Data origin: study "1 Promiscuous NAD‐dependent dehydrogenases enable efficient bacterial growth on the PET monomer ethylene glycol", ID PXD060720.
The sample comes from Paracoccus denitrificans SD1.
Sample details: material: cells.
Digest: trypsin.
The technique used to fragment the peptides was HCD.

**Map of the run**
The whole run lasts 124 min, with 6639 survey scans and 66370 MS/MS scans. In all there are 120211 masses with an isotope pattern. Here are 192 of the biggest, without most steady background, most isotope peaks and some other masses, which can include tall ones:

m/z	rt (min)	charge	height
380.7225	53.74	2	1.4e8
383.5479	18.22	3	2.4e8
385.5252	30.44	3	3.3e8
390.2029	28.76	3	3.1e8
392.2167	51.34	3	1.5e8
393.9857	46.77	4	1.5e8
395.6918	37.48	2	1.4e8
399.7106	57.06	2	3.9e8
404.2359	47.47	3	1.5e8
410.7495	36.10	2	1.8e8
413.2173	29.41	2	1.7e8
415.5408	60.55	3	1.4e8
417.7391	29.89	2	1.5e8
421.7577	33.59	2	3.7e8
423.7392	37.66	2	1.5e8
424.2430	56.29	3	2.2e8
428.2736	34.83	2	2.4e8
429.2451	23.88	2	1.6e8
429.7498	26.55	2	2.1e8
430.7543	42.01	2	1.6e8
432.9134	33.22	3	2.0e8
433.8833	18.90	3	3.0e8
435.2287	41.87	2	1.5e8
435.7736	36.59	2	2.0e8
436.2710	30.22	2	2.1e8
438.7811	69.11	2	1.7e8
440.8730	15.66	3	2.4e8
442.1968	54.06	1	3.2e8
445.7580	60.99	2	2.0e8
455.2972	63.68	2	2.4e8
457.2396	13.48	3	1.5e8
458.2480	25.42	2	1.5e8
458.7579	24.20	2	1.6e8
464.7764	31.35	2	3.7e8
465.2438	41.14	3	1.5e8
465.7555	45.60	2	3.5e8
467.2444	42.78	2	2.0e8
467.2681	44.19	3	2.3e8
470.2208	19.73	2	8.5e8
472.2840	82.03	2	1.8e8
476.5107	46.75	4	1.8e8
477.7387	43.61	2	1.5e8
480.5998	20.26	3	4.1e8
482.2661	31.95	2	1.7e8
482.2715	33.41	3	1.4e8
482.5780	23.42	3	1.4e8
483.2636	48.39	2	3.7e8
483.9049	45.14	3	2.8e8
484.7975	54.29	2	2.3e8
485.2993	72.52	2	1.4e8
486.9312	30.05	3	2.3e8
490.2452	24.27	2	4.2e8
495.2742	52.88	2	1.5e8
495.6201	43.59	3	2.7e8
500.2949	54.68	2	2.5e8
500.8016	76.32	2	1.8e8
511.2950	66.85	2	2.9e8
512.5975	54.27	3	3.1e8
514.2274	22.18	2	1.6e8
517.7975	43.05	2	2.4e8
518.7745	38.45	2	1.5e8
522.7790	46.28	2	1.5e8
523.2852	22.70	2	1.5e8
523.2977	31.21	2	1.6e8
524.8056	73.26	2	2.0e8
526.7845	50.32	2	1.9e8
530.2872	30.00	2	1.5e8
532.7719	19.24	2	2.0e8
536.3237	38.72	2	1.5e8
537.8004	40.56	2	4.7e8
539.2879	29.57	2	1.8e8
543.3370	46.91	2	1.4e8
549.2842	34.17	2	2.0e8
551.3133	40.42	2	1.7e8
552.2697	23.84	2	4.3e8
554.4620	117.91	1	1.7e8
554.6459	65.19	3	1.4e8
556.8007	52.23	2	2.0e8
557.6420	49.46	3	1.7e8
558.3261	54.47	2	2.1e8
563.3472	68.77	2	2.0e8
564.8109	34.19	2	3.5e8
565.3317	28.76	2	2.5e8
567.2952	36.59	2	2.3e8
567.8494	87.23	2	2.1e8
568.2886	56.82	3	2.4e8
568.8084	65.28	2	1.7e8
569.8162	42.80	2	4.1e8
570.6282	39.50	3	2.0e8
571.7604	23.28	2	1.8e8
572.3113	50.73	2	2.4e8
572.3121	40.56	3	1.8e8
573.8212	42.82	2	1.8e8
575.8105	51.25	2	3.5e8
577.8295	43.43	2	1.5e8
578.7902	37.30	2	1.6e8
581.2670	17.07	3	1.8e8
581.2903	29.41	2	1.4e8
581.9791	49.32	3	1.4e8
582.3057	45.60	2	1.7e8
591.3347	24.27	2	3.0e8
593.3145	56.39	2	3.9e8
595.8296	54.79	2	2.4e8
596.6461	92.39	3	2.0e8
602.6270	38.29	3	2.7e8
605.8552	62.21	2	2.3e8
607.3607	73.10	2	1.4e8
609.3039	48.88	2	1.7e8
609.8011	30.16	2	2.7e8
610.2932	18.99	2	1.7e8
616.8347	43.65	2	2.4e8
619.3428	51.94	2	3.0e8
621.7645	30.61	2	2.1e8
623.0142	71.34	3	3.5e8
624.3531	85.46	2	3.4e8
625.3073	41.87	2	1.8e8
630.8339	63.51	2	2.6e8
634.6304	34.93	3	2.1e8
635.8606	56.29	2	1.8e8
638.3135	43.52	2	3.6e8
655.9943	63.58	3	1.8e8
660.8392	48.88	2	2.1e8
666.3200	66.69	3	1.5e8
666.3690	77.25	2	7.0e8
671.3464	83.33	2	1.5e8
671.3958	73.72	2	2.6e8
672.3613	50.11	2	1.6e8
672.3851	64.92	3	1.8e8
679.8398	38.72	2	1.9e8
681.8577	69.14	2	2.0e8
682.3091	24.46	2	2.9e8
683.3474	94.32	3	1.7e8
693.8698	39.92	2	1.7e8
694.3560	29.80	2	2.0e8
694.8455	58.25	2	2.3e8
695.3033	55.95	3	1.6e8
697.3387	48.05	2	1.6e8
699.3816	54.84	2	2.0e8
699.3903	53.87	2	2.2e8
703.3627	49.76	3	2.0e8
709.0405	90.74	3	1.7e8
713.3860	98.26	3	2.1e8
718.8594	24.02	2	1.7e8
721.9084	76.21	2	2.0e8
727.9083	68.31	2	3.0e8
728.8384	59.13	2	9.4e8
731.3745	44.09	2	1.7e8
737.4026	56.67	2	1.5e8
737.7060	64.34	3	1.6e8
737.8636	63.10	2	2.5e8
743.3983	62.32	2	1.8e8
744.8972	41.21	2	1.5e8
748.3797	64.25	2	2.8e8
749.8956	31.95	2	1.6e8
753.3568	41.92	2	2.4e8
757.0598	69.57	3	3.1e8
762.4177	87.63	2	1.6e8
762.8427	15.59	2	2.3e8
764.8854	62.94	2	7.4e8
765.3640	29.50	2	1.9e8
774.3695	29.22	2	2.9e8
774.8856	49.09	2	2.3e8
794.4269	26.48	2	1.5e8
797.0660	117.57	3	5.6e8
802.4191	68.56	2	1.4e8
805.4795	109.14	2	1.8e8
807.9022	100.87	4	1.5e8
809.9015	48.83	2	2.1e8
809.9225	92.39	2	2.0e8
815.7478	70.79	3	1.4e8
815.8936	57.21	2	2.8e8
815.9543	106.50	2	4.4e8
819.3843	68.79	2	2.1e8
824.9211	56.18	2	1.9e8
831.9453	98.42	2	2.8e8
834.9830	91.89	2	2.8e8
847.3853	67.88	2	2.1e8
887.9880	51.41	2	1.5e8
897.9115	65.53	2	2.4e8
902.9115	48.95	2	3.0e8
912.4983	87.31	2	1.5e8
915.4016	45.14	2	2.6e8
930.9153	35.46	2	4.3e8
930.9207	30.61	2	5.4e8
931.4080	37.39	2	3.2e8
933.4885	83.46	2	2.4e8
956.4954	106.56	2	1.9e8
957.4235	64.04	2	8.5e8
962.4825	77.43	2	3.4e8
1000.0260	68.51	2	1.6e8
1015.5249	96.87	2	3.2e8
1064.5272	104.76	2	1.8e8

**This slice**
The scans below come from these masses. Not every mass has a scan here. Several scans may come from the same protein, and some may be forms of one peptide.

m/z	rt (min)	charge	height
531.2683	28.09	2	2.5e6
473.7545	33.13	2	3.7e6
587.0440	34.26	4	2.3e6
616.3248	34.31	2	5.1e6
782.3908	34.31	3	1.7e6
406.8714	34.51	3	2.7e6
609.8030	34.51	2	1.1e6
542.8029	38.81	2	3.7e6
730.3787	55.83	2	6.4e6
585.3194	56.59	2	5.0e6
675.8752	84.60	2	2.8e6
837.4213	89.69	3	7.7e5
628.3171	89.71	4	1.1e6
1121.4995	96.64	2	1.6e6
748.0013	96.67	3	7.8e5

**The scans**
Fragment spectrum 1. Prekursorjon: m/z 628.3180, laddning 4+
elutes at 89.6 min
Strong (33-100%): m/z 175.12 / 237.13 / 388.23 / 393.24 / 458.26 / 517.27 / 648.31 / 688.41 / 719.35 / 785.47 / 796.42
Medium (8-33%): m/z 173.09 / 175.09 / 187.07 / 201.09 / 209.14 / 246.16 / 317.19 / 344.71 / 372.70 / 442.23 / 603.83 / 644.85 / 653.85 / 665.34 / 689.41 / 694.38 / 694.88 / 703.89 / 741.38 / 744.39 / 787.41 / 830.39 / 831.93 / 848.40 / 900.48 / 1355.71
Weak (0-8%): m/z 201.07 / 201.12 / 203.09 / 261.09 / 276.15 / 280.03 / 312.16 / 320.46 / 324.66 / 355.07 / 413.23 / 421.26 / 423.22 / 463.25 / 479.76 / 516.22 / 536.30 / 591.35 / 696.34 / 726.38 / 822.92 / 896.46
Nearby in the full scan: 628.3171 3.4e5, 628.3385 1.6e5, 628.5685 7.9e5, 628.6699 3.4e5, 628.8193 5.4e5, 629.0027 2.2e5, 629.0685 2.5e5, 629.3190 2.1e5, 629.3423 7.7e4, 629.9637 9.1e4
What it could be:
- HVWLEKPMALTVADAEAMEAAAR - confident, 99%
From: Oxidoreductase domain protein (Pden_1680, A1B2N3)
Annotated peaks:
mz,ion
173.09,AE-CO internal
175.09,MA-CO internal
175.12,y_1
187.07,AD internal
201.09,AE internal
201.12,TV internal
203.09,MA internal
209.14,a_2
237.13,b_2
246.16,y_2
261.09,ME internal
317.19,y_3
324.66,y_6++
388.23,y_4
413.23,PMAL internal
423.22,b_3
517.27,y_5
536.30,b_4
644.85,b_11-H2O++
648.31,y_6
653.85,b_11++
665.34,b_5
694.38,b_12-H2O++
694.88,b_12-NH3++
719.35,y_7
787.41,b_14-H2O++
796.42,b_14++
830.39,y_8-H2O
831.93,b_15++
848.40,y_8
896.46,b_16++

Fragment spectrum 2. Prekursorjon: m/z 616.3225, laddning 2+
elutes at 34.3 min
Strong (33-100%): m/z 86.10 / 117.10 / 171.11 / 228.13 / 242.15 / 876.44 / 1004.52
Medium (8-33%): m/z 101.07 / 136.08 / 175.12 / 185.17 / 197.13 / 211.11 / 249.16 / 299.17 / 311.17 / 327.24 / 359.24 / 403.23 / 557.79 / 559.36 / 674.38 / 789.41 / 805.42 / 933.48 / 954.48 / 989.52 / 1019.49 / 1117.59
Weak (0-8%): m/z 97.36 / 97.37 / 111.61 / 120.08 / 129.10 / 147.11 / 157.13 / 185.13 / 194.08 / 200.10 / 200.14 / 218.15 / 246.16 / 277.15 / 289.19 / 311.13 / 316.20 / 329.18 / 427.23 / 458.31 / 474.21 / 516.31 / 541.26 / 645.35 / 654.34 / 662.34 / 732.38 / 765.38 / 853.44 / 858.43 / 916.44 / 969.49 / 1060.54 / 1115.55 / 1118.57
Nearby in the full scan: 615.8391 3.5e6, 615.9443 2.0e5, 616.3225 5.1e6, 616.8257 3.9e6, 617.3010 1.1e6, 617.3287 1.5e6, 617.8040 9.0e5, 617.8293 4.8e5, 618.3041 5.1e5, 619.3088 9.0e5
What it could be:
- VQAQMDTVIAR - probable, 90%
From: Oxidoreductase domain protein (Pden_1680, A1B2N3)
Annotated peaks:
mz,ion
86.10,L/I immonium
101.07,Q immonium
157.13,IA-CO internal
175.12,y_1
185.13,IA internal
200.10,QA internal
200.14,a_2
211.11,b_2-NH3
228.13,b_2
246.16,y_2
299.17,b_3
329.18,y_6-NH3++
359.24,y_3
427.23,b_4
458.31,y_4
557.79,y_10-H2O++
559.36,y_5
674.38,y_6
805.42,y_7
933.48,y_8
1004.52,y_9
1115.55,y_10-NH3
Likely interfering peptide: LGALSGSEINAAK [z=2] - y_1 147.11, b_2 171.11, y_2 218.15, b_3 242.15, y_3 289.19, y_4 403.23, y_5 516.31, y_6 645.35, y_8 789.41, y_9 876.44, y_10 989.52, y_12 1117.59

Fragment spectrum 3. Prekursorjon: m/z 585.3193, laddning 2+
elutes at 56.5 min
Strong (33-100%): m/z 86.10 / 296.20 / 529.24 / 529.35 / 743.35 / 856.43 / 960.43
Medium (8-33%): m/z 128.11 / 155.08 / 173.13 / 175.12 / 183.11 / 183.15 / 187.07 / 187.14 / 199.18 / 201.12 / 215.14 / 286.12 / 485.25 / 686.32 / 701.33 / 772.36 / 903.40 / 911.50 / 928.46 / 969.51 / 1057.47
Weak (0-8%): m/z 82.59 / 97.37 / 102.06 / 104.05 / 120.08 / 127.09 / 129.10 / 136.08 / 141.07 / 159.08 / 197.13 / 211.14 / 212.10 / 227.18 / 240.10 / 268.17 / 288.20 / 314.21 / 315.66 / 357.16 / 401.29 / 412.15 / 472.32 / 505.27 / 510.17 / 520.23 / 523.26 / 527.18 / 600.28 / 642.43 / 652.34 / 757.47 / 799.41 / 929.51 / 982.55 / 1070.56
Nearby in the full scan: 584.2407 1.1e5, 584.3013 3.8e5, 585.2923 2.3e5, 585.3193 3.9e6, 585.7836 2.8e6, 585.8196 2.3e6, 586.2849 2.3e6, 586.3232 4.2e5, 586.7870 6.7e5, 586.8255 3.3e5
What it could be:
- VTILGYNYAR - confident, 99%
From: Oxidoreductase domain protein (Pden_1680, A1B2N3)
Annotated peaks:
mz,ion
86.10,L/I immonium
136.08,Y immonium
173.13,a_2
175.12,y_1
183.11,b_2-H2O
187.14,TI-CO internal
197.13,TI-H2O internal
199.18,IL-CO internal
201.12,b_2
215.14,TI internal
227.18,IL internal
296.20,b_3-H2O
314.21,b_3
523.26,y_4
686.32,y_5
743.35,y_6
856.43,y_7
969.51,y_8
1070.56,y_9
Likely interfering peptide: LPGMATDFYR [z=2] - b_2 211.14, b_3 268.17, y_3 485.25, y_4 600.28, y_5 701.33, y_6 772.36, y_7 903.40, y_8 960.43, y_9 1057.47

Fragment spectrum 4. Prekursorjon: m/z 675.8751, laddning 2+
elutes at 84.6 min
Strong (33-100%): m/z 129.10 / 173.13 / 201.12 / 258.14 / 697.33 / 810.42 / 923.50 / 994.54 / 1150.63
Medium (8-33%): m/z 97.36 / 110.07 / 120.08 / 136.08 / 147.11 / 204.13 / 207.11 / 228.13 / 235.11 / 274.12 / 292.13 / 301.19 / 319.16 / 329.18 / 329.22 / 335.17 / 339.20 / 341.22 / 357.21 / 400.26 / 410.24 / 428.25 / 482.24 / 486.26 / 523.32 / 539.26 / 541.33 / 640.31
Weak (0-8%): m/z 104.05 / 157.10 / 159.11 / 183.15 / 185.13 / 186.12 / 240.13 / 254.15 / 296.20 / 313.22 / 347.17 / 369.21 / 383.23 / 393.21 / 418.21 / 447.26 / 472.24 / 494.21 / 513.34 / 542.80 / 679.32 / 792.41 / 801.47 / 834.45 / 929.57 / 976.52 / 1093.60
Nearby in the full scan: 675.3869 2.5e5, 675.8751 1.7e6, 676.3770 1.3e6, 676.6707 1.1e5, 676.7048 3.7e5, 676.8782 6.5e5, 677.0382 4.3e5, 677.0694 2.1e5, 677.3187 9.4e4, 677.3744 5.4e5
What it could be:
- SLGVALIGTGFMGK - confident, 99%
From: Oxidoreductase domain protein (Pden_1680, A1B2N3)
Annotated peaks:
mz,ion
104.05,M immonium
120.08,F immonium
129.10,y_1-H2O
147.11,y_1
157.10,GV internal
173.13,a_2
185.13,AL internal
186.12,y_2-H2O
201.12,b_2
204.13,y_2
228.13,GVA internal
240.13,b_3-H2O
258.14,b_3
329.18,IGTG internal
329.22,a_4
335.17,y_3
339.20,b_4-H2O
341.22,LGVA internal
357.21,b_4
400.26,a_5
410.24,b_5-H2O
428.25,b_5
482.24,y_4
513.34,a_6
523.32,b_6-H2O
539.26,y_5
541.33,b_6
640.31,y_6
679.32,y_7-H2O
697.33,y_7
792.41,y_8-H2O
810.42,y_8
923.50,y_9
976.52,y_10-H2O
994.54,y_10
1093.60,y_11
1150.63,y_12

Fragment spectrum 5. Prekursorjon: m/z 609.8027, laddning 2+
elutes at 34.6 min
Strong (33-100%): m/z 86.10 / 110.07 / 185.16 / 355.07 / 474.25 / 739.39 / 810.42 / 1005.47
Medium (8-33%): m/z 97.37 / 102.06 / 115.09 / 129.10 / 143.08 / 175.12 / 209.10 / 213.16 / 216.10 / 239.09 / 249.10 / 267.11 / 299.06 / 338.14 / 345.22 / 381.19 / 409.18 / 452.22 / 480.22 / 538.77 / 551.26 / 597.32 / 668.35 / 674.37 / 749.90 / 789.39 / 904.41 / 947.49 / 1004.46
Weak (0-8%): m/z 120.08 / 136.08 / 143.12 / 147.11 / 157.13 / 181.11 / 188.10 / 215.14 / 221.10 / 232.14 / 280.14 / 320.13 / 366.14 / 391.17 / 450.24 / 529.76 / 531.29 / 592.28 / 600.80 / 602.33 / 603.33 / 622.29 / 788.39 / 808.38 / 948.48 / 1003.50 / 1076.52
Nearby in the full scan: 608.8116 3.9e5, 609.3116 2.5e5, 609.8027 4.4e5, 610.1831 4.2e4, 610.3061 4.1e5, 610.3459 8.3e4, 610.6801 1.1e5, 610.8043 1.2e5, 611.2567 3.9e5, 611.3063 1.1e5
What it could be:
- AAEHAAAFGFAR - confident, 99%
From: Oxidoreductase domain protein (Pden_1680, A1B2N3)
Annotated peaks:
mz,ion
102.06,E immonium
110.07,H immonium
115.09,a_2
120.08,F immonium
143.08,b_2
175.12,y_1
181.11,HA-CO internal
209.10,HA internal
249.10,EH-H2O internal
267.11,EH internal
280.14,HAA internal
320.13,AEH-H2O internal
338.14,AEH internal
381.19,a_4
391.17,b_4-H2O
409.18,b_4
450.24,y_4
452.22,a_5
474.25,y_9++
480.22,b_5
529.76,y_10-H2O++
538.77,y_10++
551.26,b_6
597.32,y_5
600.80,prec-H2O++
622.29,b_7
668.35,y_6
739.39,y_7
810.42,y_8
947.49,y_9
1076.52,y_10

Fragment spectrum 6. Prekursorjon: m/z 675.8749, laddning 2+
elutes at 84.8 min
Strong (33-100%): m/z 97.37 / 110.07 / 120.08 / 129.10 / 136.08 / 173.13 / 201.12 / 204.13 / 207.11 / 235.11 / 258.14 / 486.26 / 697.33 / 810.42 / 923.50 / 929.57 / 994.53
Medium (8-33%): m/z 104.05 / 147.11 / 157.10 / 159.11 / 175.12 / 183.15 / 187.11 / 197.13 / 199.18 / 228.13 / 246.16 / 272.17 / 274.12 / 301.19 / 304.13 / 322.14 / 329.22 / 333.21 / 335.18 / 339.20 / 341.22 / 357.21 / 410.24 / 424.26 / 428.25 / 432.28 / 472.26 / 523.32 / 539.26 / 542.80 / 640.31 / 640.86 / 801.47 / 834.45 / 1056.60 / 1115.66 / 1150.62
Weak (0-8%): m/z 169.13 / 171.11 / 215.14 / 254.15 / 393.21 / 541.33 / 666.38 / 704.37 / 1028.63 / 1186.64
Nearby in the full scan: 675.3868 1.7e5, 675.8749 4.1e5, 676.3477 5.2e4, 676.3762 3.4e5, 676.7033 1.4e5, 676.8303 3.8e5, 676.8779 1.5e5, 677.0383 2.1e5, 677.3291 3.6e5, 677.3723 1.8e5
The same precursor as scan 4 and at about the same time. Recurring here: scan 4's y_3, y_5, y_6, y_7, y_8, y_9, y_10 and y_12.
What it could be:
- SLGVALIGTGFMGK - confident, 99%
From: Oxidoreductase domain protein (Pden_1680, A1B2N3)
Annotated peaks:
mz,ion
104.05,M immonium
120.08,F immonium
129.10,y_1-H2O
147.11,y_1
157.10,GV internal
171.11,LG internal
173.13,a_2
187.11,y_2-NH3
201.12,b_2
204.13,y_2
228.13,GVA internal
258.14,b_3
329.22,a_4
335.18,y_3
339.20,b_4-H2O
341.22,LGVA internal
357.21,b_4
410.24,b_5-H2O
428.25,b_5
523.32,b_6-H2O
539.26,y_5
541.33,b_6
640.31,y_6
697.33,y_7
810.42,y_8
923.50,y_9
994.53,y_10
1150.62,y_12
1186.64,b_13-H2O

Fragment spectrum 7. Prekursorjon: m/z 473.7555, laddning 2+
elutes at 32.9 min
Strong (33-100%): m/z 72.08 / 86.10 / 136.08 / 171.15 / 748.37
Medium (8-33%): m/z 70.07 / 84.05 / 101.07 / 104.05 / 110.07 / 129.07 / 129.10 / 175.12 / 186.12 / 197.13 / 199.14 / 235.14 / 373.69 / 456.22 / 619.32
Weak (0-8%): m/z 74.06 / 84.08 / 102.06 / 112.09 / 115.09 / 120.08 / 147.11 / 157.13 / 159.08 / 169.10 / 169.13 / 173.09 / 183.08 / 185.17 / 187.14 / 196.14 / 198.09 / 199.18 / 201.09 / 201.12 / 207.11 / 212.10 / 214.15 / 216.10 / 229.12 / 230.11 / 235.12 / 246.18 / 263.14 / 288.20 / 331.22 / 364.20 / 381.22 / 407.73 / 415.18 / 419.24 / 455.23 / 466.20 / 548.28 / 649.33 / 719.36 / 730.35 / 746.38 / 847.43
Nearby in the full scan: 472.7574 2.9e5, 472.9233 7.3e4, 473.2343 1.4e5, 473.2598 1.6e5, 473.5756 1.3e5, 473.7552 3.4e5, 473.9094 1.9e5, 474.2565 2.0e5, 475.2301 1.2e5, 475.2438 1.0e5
What it could be:
- VVEAEMLR - confident, 99%
From: Oxidoreductase domain protein (Pden_1680, A1B2N3)
Annotated peaks:
mz,ion
72.08,V immonium
84.05,E-H2O immonium
86.10,L/I immonium
102.06,E immonium
104.05,M immonium
112.09,R-NH3 immonium
171.15,a_2
173.09,EA-CO internal
175.12,y_1
183.08,EA-H2O internal
199.14,b_2
201.09,EA internal
201.12,VE-CO internal
229.12,VE internal
288.20,y_2
419.24,y_3
548.28,y_4
619.32,y_5
730.35,y_6-H2O
748.37,y_6
847.43,y_7

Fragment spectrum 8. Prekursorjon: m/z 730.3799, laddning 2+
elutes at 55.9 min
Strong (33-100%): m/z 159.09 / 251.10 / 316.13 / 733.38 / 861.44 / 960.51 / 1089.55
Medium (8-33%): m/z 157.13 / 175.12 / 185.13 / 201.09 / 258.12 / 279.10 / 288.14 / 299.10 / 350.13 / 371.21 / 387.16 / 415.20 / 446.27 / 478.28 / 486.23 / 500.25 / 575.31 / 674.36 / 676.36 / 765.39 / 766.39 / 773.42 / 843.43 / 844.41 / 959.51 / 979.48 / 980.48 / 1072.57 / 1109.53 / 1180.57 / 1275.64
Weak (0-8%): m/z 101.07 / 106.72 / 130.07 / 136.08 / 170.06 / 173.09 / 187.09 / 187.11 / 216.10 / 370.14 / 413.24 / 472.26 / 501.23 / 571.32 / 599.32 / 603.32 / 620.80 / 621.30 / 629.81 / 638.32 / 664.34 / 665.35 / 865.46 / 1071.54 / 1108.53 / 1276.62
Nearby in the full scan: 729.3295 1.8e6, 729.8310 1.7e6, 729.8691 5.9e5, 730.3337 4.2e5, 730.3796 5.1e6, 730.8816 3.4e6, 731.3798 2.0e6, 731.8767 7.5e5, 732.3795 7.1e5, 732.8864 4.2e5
What it could be:
- LAWEVQGTEGTLR - confident, 99%
From: Oxidoreductase domain protein (Pden_1680, A1B2N3)
Annotated peaks:
mz,ion
101.07,Q immonium
157.13,a_2
159.09,W immonium
175.12,y_1
185.13,b_2
258.12,AW internal
288.14,WE-CO internal
316.13,WE internal
371.21,b_3
387.16,AWE internal
415.20,WEV internal
446.27,y_4
472.26,a_4
486.23,AWEV internal
500.25,b_4
571.32,a_5
575.31,y_5
599.32,b_5
629.81,y_11-NH3++
638.32,y_11++
676.36,y_6
733.38,y_7
766.39,b_7-H2O
843.43,y_8-H2O
844.41,y_8-NH3
861.44,y_8
960.51,y_9
1071.54,y_10-H2O
1089.55,y_10
1275.64,y_11
Likely interfering peptide: DGSQLWVANVGGTR [z=2] - b_5 501.23, y_6 603.32, y_7 674.36, y_8 773.42, y_9 959.51

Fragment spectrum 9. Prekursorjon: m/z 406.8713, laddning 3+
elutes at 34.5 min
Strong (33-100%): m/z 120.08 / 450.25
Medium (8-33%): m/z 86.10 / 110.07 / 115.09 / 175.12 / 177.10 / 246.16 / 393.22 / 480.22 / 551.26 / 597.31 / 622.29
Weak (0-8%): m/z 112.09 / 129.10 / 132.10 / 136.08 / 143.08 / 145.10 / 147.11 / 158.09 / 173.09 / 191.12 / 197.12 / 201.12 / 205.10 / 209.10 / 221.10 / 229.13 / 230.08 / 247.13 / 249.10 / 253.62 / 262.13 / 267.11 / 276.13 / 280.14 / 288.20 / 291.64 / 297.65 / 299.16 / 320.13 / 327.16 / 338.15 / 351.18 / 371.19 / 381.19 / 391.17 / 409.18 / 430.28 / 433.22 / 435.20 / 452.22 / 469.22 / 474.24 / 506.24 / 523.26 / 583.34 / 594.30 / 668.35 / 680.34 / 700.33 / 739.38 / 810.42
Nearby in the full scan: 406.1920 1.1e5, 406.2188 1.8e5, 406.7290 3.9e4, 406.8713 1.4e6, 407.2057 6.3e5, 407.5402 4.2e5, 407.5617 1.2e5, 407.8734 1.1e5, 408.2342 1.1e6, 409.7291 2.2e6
Same neutral mass as scan 5, in a different charge state and at about the same time. Shared peaks include scan 5's b_7, y_1, y_4, y_5, y_6, y_7, y_8 and y_9++.
What it could be:
- AAEHAAAFGFAR - confident, 99%
From: Oxidoreductase domain protein (Pden_1680, A1B2N3)
Annotated peaks:
mz,ion
110.07,H immonium
112.09,R-NH3 immonium
115.09,a_2
120.08,F immonium
143.08,b_2
158.09,y_1-NH3
175.12,y_1
197.12,y_3++
205.10,b_4++
209.10,HA internal
229.13,y_2-NH3
246.16,y_2
249.10,EH-H2O internal
267.11,EH internal
276.13,b_6++
280.14,HAA internal
299.16,y_5++
320.13,AEH-H2O internal
338.15,AEH internal
351.18,HAAA internal
381.19,a_4
391.17,b_4-H2O
393.22,y_3
409.18,b_4
433.22,y_4-NH3
450.25,y_4
452.22,a_5
474.24,y_9++
480.22,b_5
523.26,a_6
551.26,b_6
594.30,a_7
597.31,y_5
622.29,b_7
668.35,y_6
739.38,y_7
810.42,y_8

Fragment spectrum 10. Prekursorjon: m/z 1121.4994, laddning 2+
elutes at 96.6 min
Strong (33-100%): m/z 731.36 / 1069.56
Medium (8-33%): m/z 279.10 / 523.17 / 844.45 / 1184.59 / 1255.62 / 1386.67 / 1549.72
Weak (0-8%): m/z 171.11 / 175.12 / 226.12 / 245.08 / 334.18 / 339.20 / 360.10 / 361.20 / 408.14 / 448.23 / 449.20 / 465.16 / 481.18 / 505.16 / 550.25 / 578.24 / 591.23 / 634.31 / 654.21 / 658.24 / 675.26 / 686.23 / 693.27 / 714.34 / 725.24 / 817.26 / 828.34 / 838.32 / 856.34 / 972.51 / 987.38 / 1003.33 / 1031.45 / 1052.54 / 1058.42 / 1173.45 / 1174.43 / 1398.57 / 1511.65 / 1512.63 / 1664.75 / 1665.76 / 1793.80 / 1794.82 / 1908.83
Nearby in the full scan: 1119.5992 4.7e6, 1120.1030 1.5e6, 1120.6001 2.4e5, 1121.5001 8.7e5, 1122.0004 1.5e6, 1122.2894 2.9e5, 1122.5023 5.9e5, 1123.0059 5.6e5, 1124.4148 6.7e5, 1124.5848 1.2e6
What it could be:
- GIYDEDYMADPQLPWSWR - confident, 99%
From: Oxidoreductase domain protein (Pden_1680, A1B2N3)
Annotated peaks:
mz,ion
171.11,b_2
175.12,y_1
226.12,PQ internal
245.08,DE internal
279.10,YD internal
334.18,b_3
339.20,PQL internal
360.10,DED internal
361.20,y_2
408.14,YDE internal
448.23,y_3
449.20,b_4
481.18,DYMA internal
523.17,YDED internal
550.25,a_5
578.24,b_5
634.31,y_4
675.26,b_6-H2O
693.27,b_6
714.34,y_5-NH3
731.36,y_5
828.34,a_7
838.32,b_7-H2O
844.45,y_6
856.34,b_7
972.51,y_7
987.38,b_8
1052.54,y_8-NH3
1058.42,b_9
1069.56,y_8
1173.45,b_10
1184.59,y_9
1255.62,y_10
1386.67,y_11
1549.72,y_12
1664.75,y_13
1665.76,y_13 isotope
1793.80,y_14
1794.82,y_14 isotope
1908.83,y_15

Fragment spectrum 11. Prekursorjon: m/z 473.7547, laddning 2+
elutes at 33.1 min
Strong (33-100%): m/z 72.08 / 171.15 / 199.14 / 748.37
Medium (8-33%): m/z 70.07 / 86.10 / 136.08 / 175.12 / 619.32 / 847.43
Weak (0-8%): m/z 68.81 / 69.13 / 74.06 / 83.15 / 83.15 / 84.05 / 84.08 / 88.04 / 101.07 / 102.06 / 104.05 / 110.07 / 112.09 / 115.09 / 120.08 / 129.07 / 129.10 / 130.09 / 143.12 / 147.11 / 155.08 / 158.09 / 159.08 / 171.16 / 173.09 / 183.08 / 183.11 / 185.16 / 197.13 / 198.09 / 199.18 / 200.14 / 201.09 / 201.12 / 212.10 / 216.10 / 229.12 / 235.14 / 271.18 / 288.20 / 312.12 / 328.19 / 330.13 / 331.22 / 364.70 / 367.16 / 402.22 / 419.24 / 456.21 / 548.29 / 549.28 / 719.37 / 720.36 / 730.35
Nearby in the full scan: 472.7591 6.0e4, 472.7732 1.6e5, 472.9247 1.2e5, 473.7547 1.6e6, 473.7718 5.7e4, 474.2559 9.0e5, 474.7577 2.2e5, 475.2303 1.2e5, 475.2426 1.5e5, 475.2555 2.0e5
Same precursor as scan 7 and at about the same time. The peaks in common include that scan's b_2, y_1, y_2, y_3, y_4, y_5, y_6 and y_7.
What it could be:
- VVEAEMLR - confident, 99%
From: Oxidoreductase domain protein (Pden_1680, A1B2N3)
Annotated peaks:
mz,ion
72.08,V immonium
84.05,E-H2O immonium
86.10,L/I immonium
102.06,E immonium
104.05,M immonium
112.09,R-NH3 immonium
158.09,y_1-NH3
171.15,a_2
173.09,EA-CO internal
175.12,y_1
183.08,EA-H2O internal
199.14,b_2
201.09,EA internal
201.12,VE-CO internal
229.12,VE internal
271.18,y_2-NH3
288.20,y_2
312.12,EAE-H2O internal
328.19,b_3
330.13,EAE internal
402.22,y_3-NH3
419.24,y_3
548.29,y_4
619.32,y_5
730.35,y_6-H2O
748.37,y_6
847.43,y_7

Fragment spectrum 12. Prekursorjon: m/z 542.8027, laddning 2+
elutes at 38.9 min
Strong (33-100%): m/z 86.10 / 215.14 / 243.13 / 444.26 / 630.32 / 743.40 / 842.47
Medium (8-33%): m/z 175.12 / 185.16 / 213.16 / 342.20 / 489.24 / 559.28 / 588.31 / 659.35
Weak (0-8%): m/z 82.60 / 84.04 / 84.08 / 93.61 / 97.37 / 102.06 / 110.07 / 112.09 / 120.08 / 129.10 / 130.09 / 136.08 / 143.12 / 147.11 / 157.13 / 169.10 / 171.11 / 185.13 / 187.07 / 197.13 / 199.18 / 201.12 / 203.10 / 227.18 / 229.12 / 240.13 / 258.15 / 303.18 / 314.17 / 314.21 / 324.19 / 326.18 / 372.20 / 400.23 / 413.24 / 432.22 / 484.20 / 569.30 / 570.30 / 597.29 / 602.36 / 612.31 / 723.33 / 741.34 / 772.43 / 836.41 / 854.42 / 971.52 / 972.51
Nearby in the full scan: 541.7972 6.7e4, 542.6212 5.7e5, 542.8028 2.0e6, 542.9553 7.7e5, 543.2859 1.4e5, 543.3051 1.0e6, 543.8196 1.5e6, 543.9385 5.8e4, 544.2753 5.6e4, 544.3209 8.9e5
What it could be:
- LEVLADTPAR - confident, 99%
From: Oxidoreductase domain protein (Pden_1680, A1B2N3)
Annotated peaks:
mz,ion
84.04,E-H2O immonium
86.10,L/I immonium
102.06,E immonium
112.09,R-NH3 immonium
157.13,LA-CO internal
169.10,PA internal
175.12,y_1
185.13,LA internal
185.16,VL-CO internal
187.07,AD internal
201.12,EV-CO internal
213.16,VL internal
215.14,a_2
229.12,EV internal
243.13,b_2
314.21,a_3
324.19,b_3-H2O
326.18,y_3-NH3
342.20,b_3
372.20,y_7++
413.24,EVLA internal
444.26,y_4
559.28,y_5
612.31,y_6-H2O
630.32,y_6
743.40,y_7
842.47,y_8
971.52,y_9
Likely interfering peptide: EKPAEGEIIAVGEGAR [z=3] - b_2 258.15, y_3 303.18, y_4 432.22, y_5 489.24, y_6 588.31, y_7 659.35, b_7 741.34, y_8 772.43, b_8 854.42

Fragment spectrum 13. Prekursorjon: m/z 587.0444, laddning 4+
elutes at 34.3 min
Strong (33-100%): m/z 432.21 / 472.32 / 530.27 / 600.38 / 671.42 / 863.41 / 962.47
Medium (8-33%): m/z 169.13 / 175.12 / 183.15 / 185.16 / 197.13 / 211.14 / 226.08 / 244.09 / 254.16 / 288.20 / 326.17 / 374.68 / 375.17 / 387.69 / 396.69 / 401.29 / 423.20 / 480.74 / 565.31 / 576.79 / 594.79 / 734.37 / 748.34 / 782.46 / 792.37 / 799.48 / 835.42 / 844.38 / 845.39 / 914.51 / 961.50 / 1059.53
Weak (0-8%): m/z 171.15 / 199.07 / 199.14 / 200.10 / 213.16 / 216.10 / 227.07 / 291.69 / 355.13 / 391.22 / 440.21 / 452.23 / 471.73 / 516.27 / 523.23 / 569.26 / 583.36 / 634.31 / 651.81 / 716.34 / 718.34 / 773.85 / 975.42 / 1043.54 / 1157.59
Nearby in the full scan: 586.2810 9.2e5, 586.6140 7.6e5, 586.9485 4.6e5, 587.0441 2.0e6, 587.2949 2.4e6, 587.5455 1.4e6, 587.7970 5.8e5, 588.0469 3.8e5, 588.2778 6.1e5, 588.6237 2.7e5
What it could be:
- RPHQDGTAPVENEDQAQALIR - confident, 99%
From: Oxidoreductase domain protein (Pden_1680, A1B2N3)
Annotated peaks:
mz,ion
169.13,PV-CO internal
175.12,y_1
197.13,PV internal
200.10,QA internal
216.10,QD-CO internal
244.09,QD internal
254.16,b_2
288.20,y_2
326.17,PVE internal
387.69,b_7-H2O++
391.22,b_3
396.69,b_7++
401.29,y_3
423.20,b_8-H2O++
432.21,b_8++
440.21,PVEN internal
471.73,b_9-H2O++
472.32,y_4
480.74,b_9++
530.27,b_10++
569.26,PVENE internal
583.36,y_5-NH3
594.79,b_11++
600.38,y_5
634.31,b_5
651.81,b_12++
671.42,y_6
716.34,b_13++
773.85,b_14++
792.37,b_7
799.48,y_7
835.42,a_8
845.39,b_8-H2O
863.41,b_8
914.51,y_8
1043.54,y_9
1059.53,b_10
1157.59,y_10

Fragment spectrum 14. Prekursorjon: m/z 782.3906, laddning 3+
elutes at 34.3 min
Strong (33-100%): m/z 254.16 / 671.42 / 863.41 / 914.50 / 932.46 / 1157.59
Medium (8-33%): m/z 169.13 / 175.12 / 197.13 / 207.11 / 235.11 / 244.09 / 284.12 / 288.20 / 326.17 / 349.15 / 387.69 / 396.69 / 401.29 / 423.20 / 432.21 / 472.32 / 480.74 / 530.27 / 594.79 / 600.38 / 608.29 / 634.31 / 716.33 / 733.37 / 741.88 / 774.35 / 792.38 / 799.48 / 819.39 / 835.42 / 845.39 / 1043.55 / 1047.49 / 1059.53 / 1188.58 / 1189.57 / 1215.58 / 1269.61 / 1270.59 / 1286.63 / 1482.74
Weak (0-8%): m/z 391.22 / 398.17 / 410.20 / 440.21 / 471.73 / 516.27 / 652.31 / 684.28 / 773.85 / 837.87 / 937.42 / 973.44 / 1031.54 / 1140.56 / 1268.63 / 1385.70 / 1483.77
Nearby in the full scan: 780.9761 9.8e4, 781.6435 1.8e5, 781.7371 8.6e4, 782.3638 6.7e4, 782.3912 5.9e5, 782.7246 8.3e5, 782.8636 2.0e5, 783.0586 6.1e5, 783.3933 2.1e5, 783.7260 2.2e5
Same neutral mass as scan 13, at another charge and at about the same time. Shared peaks include scan 13's y_3, y_4, y_5, y_6, y_7, y_8, y_9 and y_10.
What it could be:
- RPHQDGTAPVENEDQAQALIR - confident, 99%
From: Oxidoreductase domain protein (Pden_1680, A1B2N3)
Annotated peaks:
mz,ion
169.13,PV-CO internal
175.12,y_1
197.13,PV internal
244.09,QD internal
254.16,b_2
288.20,y_2
326.17,PVE internal
387.69,b_7-H2O++
391.22,b_3
396.69,b_7++
401.29,y_3
423.20,b_8-H2O++
432.21,b_8++
440.21,PVEN internal
471.73,b_9-H2O++
472.32,y_4
480.74,b_9++
530.27,b_10++
594.79,b_11++
600.38,y_5
634.31,b_5
671.42,y_6
684.28,PVENED internal
716.33,b_13++
733.37,y_13-NH3++
741.88,y_13++
773.85,b_14++
774.35,b_14++ isotope
792.38,b_7
799.48,y_7
835.42,a_8
837.87,b_15++
845.39,b_8-H2O
863.41,b_8
914.50,y_8
937.42,b_17++
1031.54,a_10
1043.55,y_9
1059.53,b_10
1140.56,y_10-NH3
1157.59,y_10
1188.58,b_11
1268.63,y_11-H2O
1269.61,y_11-NH3
1286.63,y_11
1385.70,y_12
1482.74,y_13
Likely interfering peptide: YANPADPSQTWTGR [z=2] - b_2 235.11, b_3 349.15, y_8 932.46, y_9 1047.49, y_11 1215.58

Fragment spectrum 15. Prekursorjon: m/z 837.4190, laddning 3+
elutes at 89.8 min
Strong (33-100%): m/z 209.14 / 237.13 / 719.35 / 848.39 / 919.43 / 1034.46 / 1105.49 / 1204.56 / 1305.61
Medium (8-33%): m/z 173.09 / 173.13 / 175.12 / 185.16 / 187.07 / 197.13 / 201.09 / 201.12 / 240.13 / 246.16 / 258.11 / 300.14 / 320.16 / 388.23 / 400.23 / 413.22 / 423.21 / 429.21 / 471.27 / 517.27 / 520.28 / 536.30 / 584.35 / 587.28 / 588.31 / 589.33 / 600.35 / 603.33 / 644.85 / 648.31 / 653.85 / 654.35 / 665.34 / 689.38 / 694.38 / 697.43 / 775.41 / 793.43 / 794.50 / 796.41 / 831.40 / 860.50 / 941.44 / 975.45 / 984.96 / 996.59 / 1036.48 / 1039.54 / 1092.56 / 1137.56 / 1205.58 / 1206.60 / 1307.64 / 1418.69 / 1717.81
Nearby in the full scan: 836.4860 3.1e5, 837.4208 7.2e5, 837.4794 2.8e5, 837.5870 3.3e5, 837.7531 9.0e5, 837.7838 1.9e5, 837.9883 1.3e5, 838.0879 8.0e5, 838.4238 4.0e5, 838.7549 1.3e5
The same neutral mass as scan 1, in a different charge state and at about the same time. The peaks in common include scan 1's b_14++, y_1, y_2, y_4, y_5, y_6, y_7 and y_8.
What it could be:
- HVWLEKPMALTVADAEAMEAAAR - confident, 99%
From: Oxidoreductase domain protein (Pden_1680, A1B2N3)
Annotated peaks:
mz,ion
173.09,AE-CO internal
173.13,TV-CO internal
175.12,y_1
187.07,AD internal
201.09,AE internal
201.12,TV internal
209.14,a_2
237.13,b_2
246.16,y_2
258.11,ADA internal
300.14,PMA internal
388.23,y_4
413.22,PMAL internal
423.21,b_3
429.21,WLE internal
517.27,y_5
536.30,b_4
603.33,b_10++
644.85,b_11-H2O++
648.31,y_6
653.85,b_11++
654.35,b_11++ isotope
665.34,b_5
694.38,b_12-H2O++
719.35,y_7
793.43,b_6
796.41,b_14++
848.39,y_8
919.43,y_9
1034.46,y_10
1092.56,b_9
1105.49,y_11
1137.56,y_21++
1204.56,y_12
1305.61,y_13
1418.69,y_14
1717.81,y_17

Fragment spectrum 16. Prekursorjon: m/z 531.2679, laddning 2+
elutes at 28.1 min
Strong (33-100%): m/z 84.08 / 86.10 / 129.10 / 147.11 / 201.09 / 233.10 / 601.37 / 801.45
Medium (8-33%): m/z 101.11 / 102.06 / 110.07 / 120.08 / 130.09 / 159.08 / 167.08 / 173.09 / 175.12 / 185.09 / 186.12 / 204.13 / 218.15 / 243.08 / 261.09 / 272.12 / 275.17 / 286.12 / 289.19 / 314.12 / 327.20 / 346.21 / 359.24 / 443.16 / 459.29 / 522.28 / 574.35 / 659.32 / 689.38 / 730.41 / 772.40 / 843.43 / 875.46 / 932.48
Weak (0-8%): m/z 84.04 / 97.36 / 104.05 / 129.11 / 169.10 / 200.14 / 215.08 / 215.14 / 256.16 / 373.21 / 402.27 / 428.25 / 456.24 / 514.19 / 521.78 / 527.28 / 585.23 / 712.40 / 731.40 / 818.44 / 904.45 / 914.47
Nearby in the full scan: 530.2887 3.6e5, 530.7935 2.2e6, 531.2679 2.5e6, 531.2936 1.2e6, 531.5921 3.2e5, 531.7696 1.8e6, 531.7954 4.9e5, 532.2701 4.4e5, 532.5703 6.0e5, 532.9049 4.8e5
What it could be:
- EMAEAALAAGK - confident, 99%
From: Oxidoreductase domain protein (Pden_1680, A1B2N3)
Annotated peaks:
mz,ion
84.04,E-H2O immonium
84.08,K-NH3 immonium
86.10,L/I immonium
101.11,K immonium
102.06,a_1
104.05,M immonium
129.10,y_1-H2O
130.09,y_1-NH3
147.11,y_1
173.09,AE-CO internal
186.12,y_2-H2O
201.09,AE internal
204.13,y_2
233.10,a_2
243.08,b_2-H2O
256.16,AAL internal
261.09,b_2
272.12,AEA internal
275.17,y_3
314.12,b_3-H2O
327.20,AALA internal
346.21,y_4
443.16,b_4-H2O
459.29,y_5
514.19,b_5-H2O
585.23,b_6-H2O
601.37,y_7
712.40,y_8-H2O
730.41,y_8
801.45,y_9
932.48,y_10

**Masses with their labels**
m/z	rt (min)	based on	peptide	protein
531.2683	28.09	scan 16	EMAEAALAAGK	Oxidoreductase domain protein (A1B2N3)
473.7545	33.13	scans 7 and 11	VVEAEMLR	Oxidoreductase domain protein (A1B2N3)
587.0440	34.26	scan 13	RPHQDGTAPVENEDQAQALIR	Oxidoreductase domain protein (A1B2N3)
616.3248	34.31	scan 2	VQAQMDTVIAR	Oxidoreductase domain protein (A1B2N3)
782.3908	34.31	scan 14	RPHQDGTAPVENEDQAQALIR	Oxidoreductase domain protein (A1B2N3)
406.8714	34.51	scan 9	AAEHAAAFGFAR	Oxidoreductase domain protein (A1B2N3)
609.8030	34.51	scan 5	AAEHAAAFGFAR	Oxidoreductase domain protein (A1B2N3)
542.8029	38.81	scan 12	LEVLADTPAR	Oxidoreductase domain protein (A1B2N3)
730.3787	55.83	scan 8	LAWEVQGTEGTLR	Oxidoreductase domain protein (A1B2N3)
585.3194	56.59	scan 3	VTILGYNYAR	Oxidoreductase domain protein (A1B2N3)
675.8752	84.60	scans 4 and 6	SLGVALIGTGFMGK	Oxidoreductase domain protein (A1B2N3)
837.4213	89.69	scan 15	HVWLEKPMALTVADAEAMEAAAR	Oxidoreductase domain protein (A1B2N3)
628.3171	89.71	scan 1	HVWLEKPMALTVADAEAMEAAAR	Oxidoreductase domain protein (A1B2N3)
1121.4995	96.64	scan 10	GIYDEDYMADPQLPWSWR	Oxidoreductase domain protein (A1B2N3)
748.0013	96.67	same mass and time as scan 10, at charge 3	GIYDEDYMADPQLPWSWR	Oxidoreductase domain protein (A1B2N3)

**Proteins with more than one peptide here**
- Scans 1, 2, 3, 4, 5, 6, 7, 8, 9, 10, 11, 12, 13, 14, 15 and 16: 11 peptides of Oxidoreductase domain protein (Pden_1680, A1B2N3). These scans cover residues 7-20, 40-49, 51-62, 90-123, 128-137, 161-178, 210-241, 263-275 and 327-334 of its 372 residues.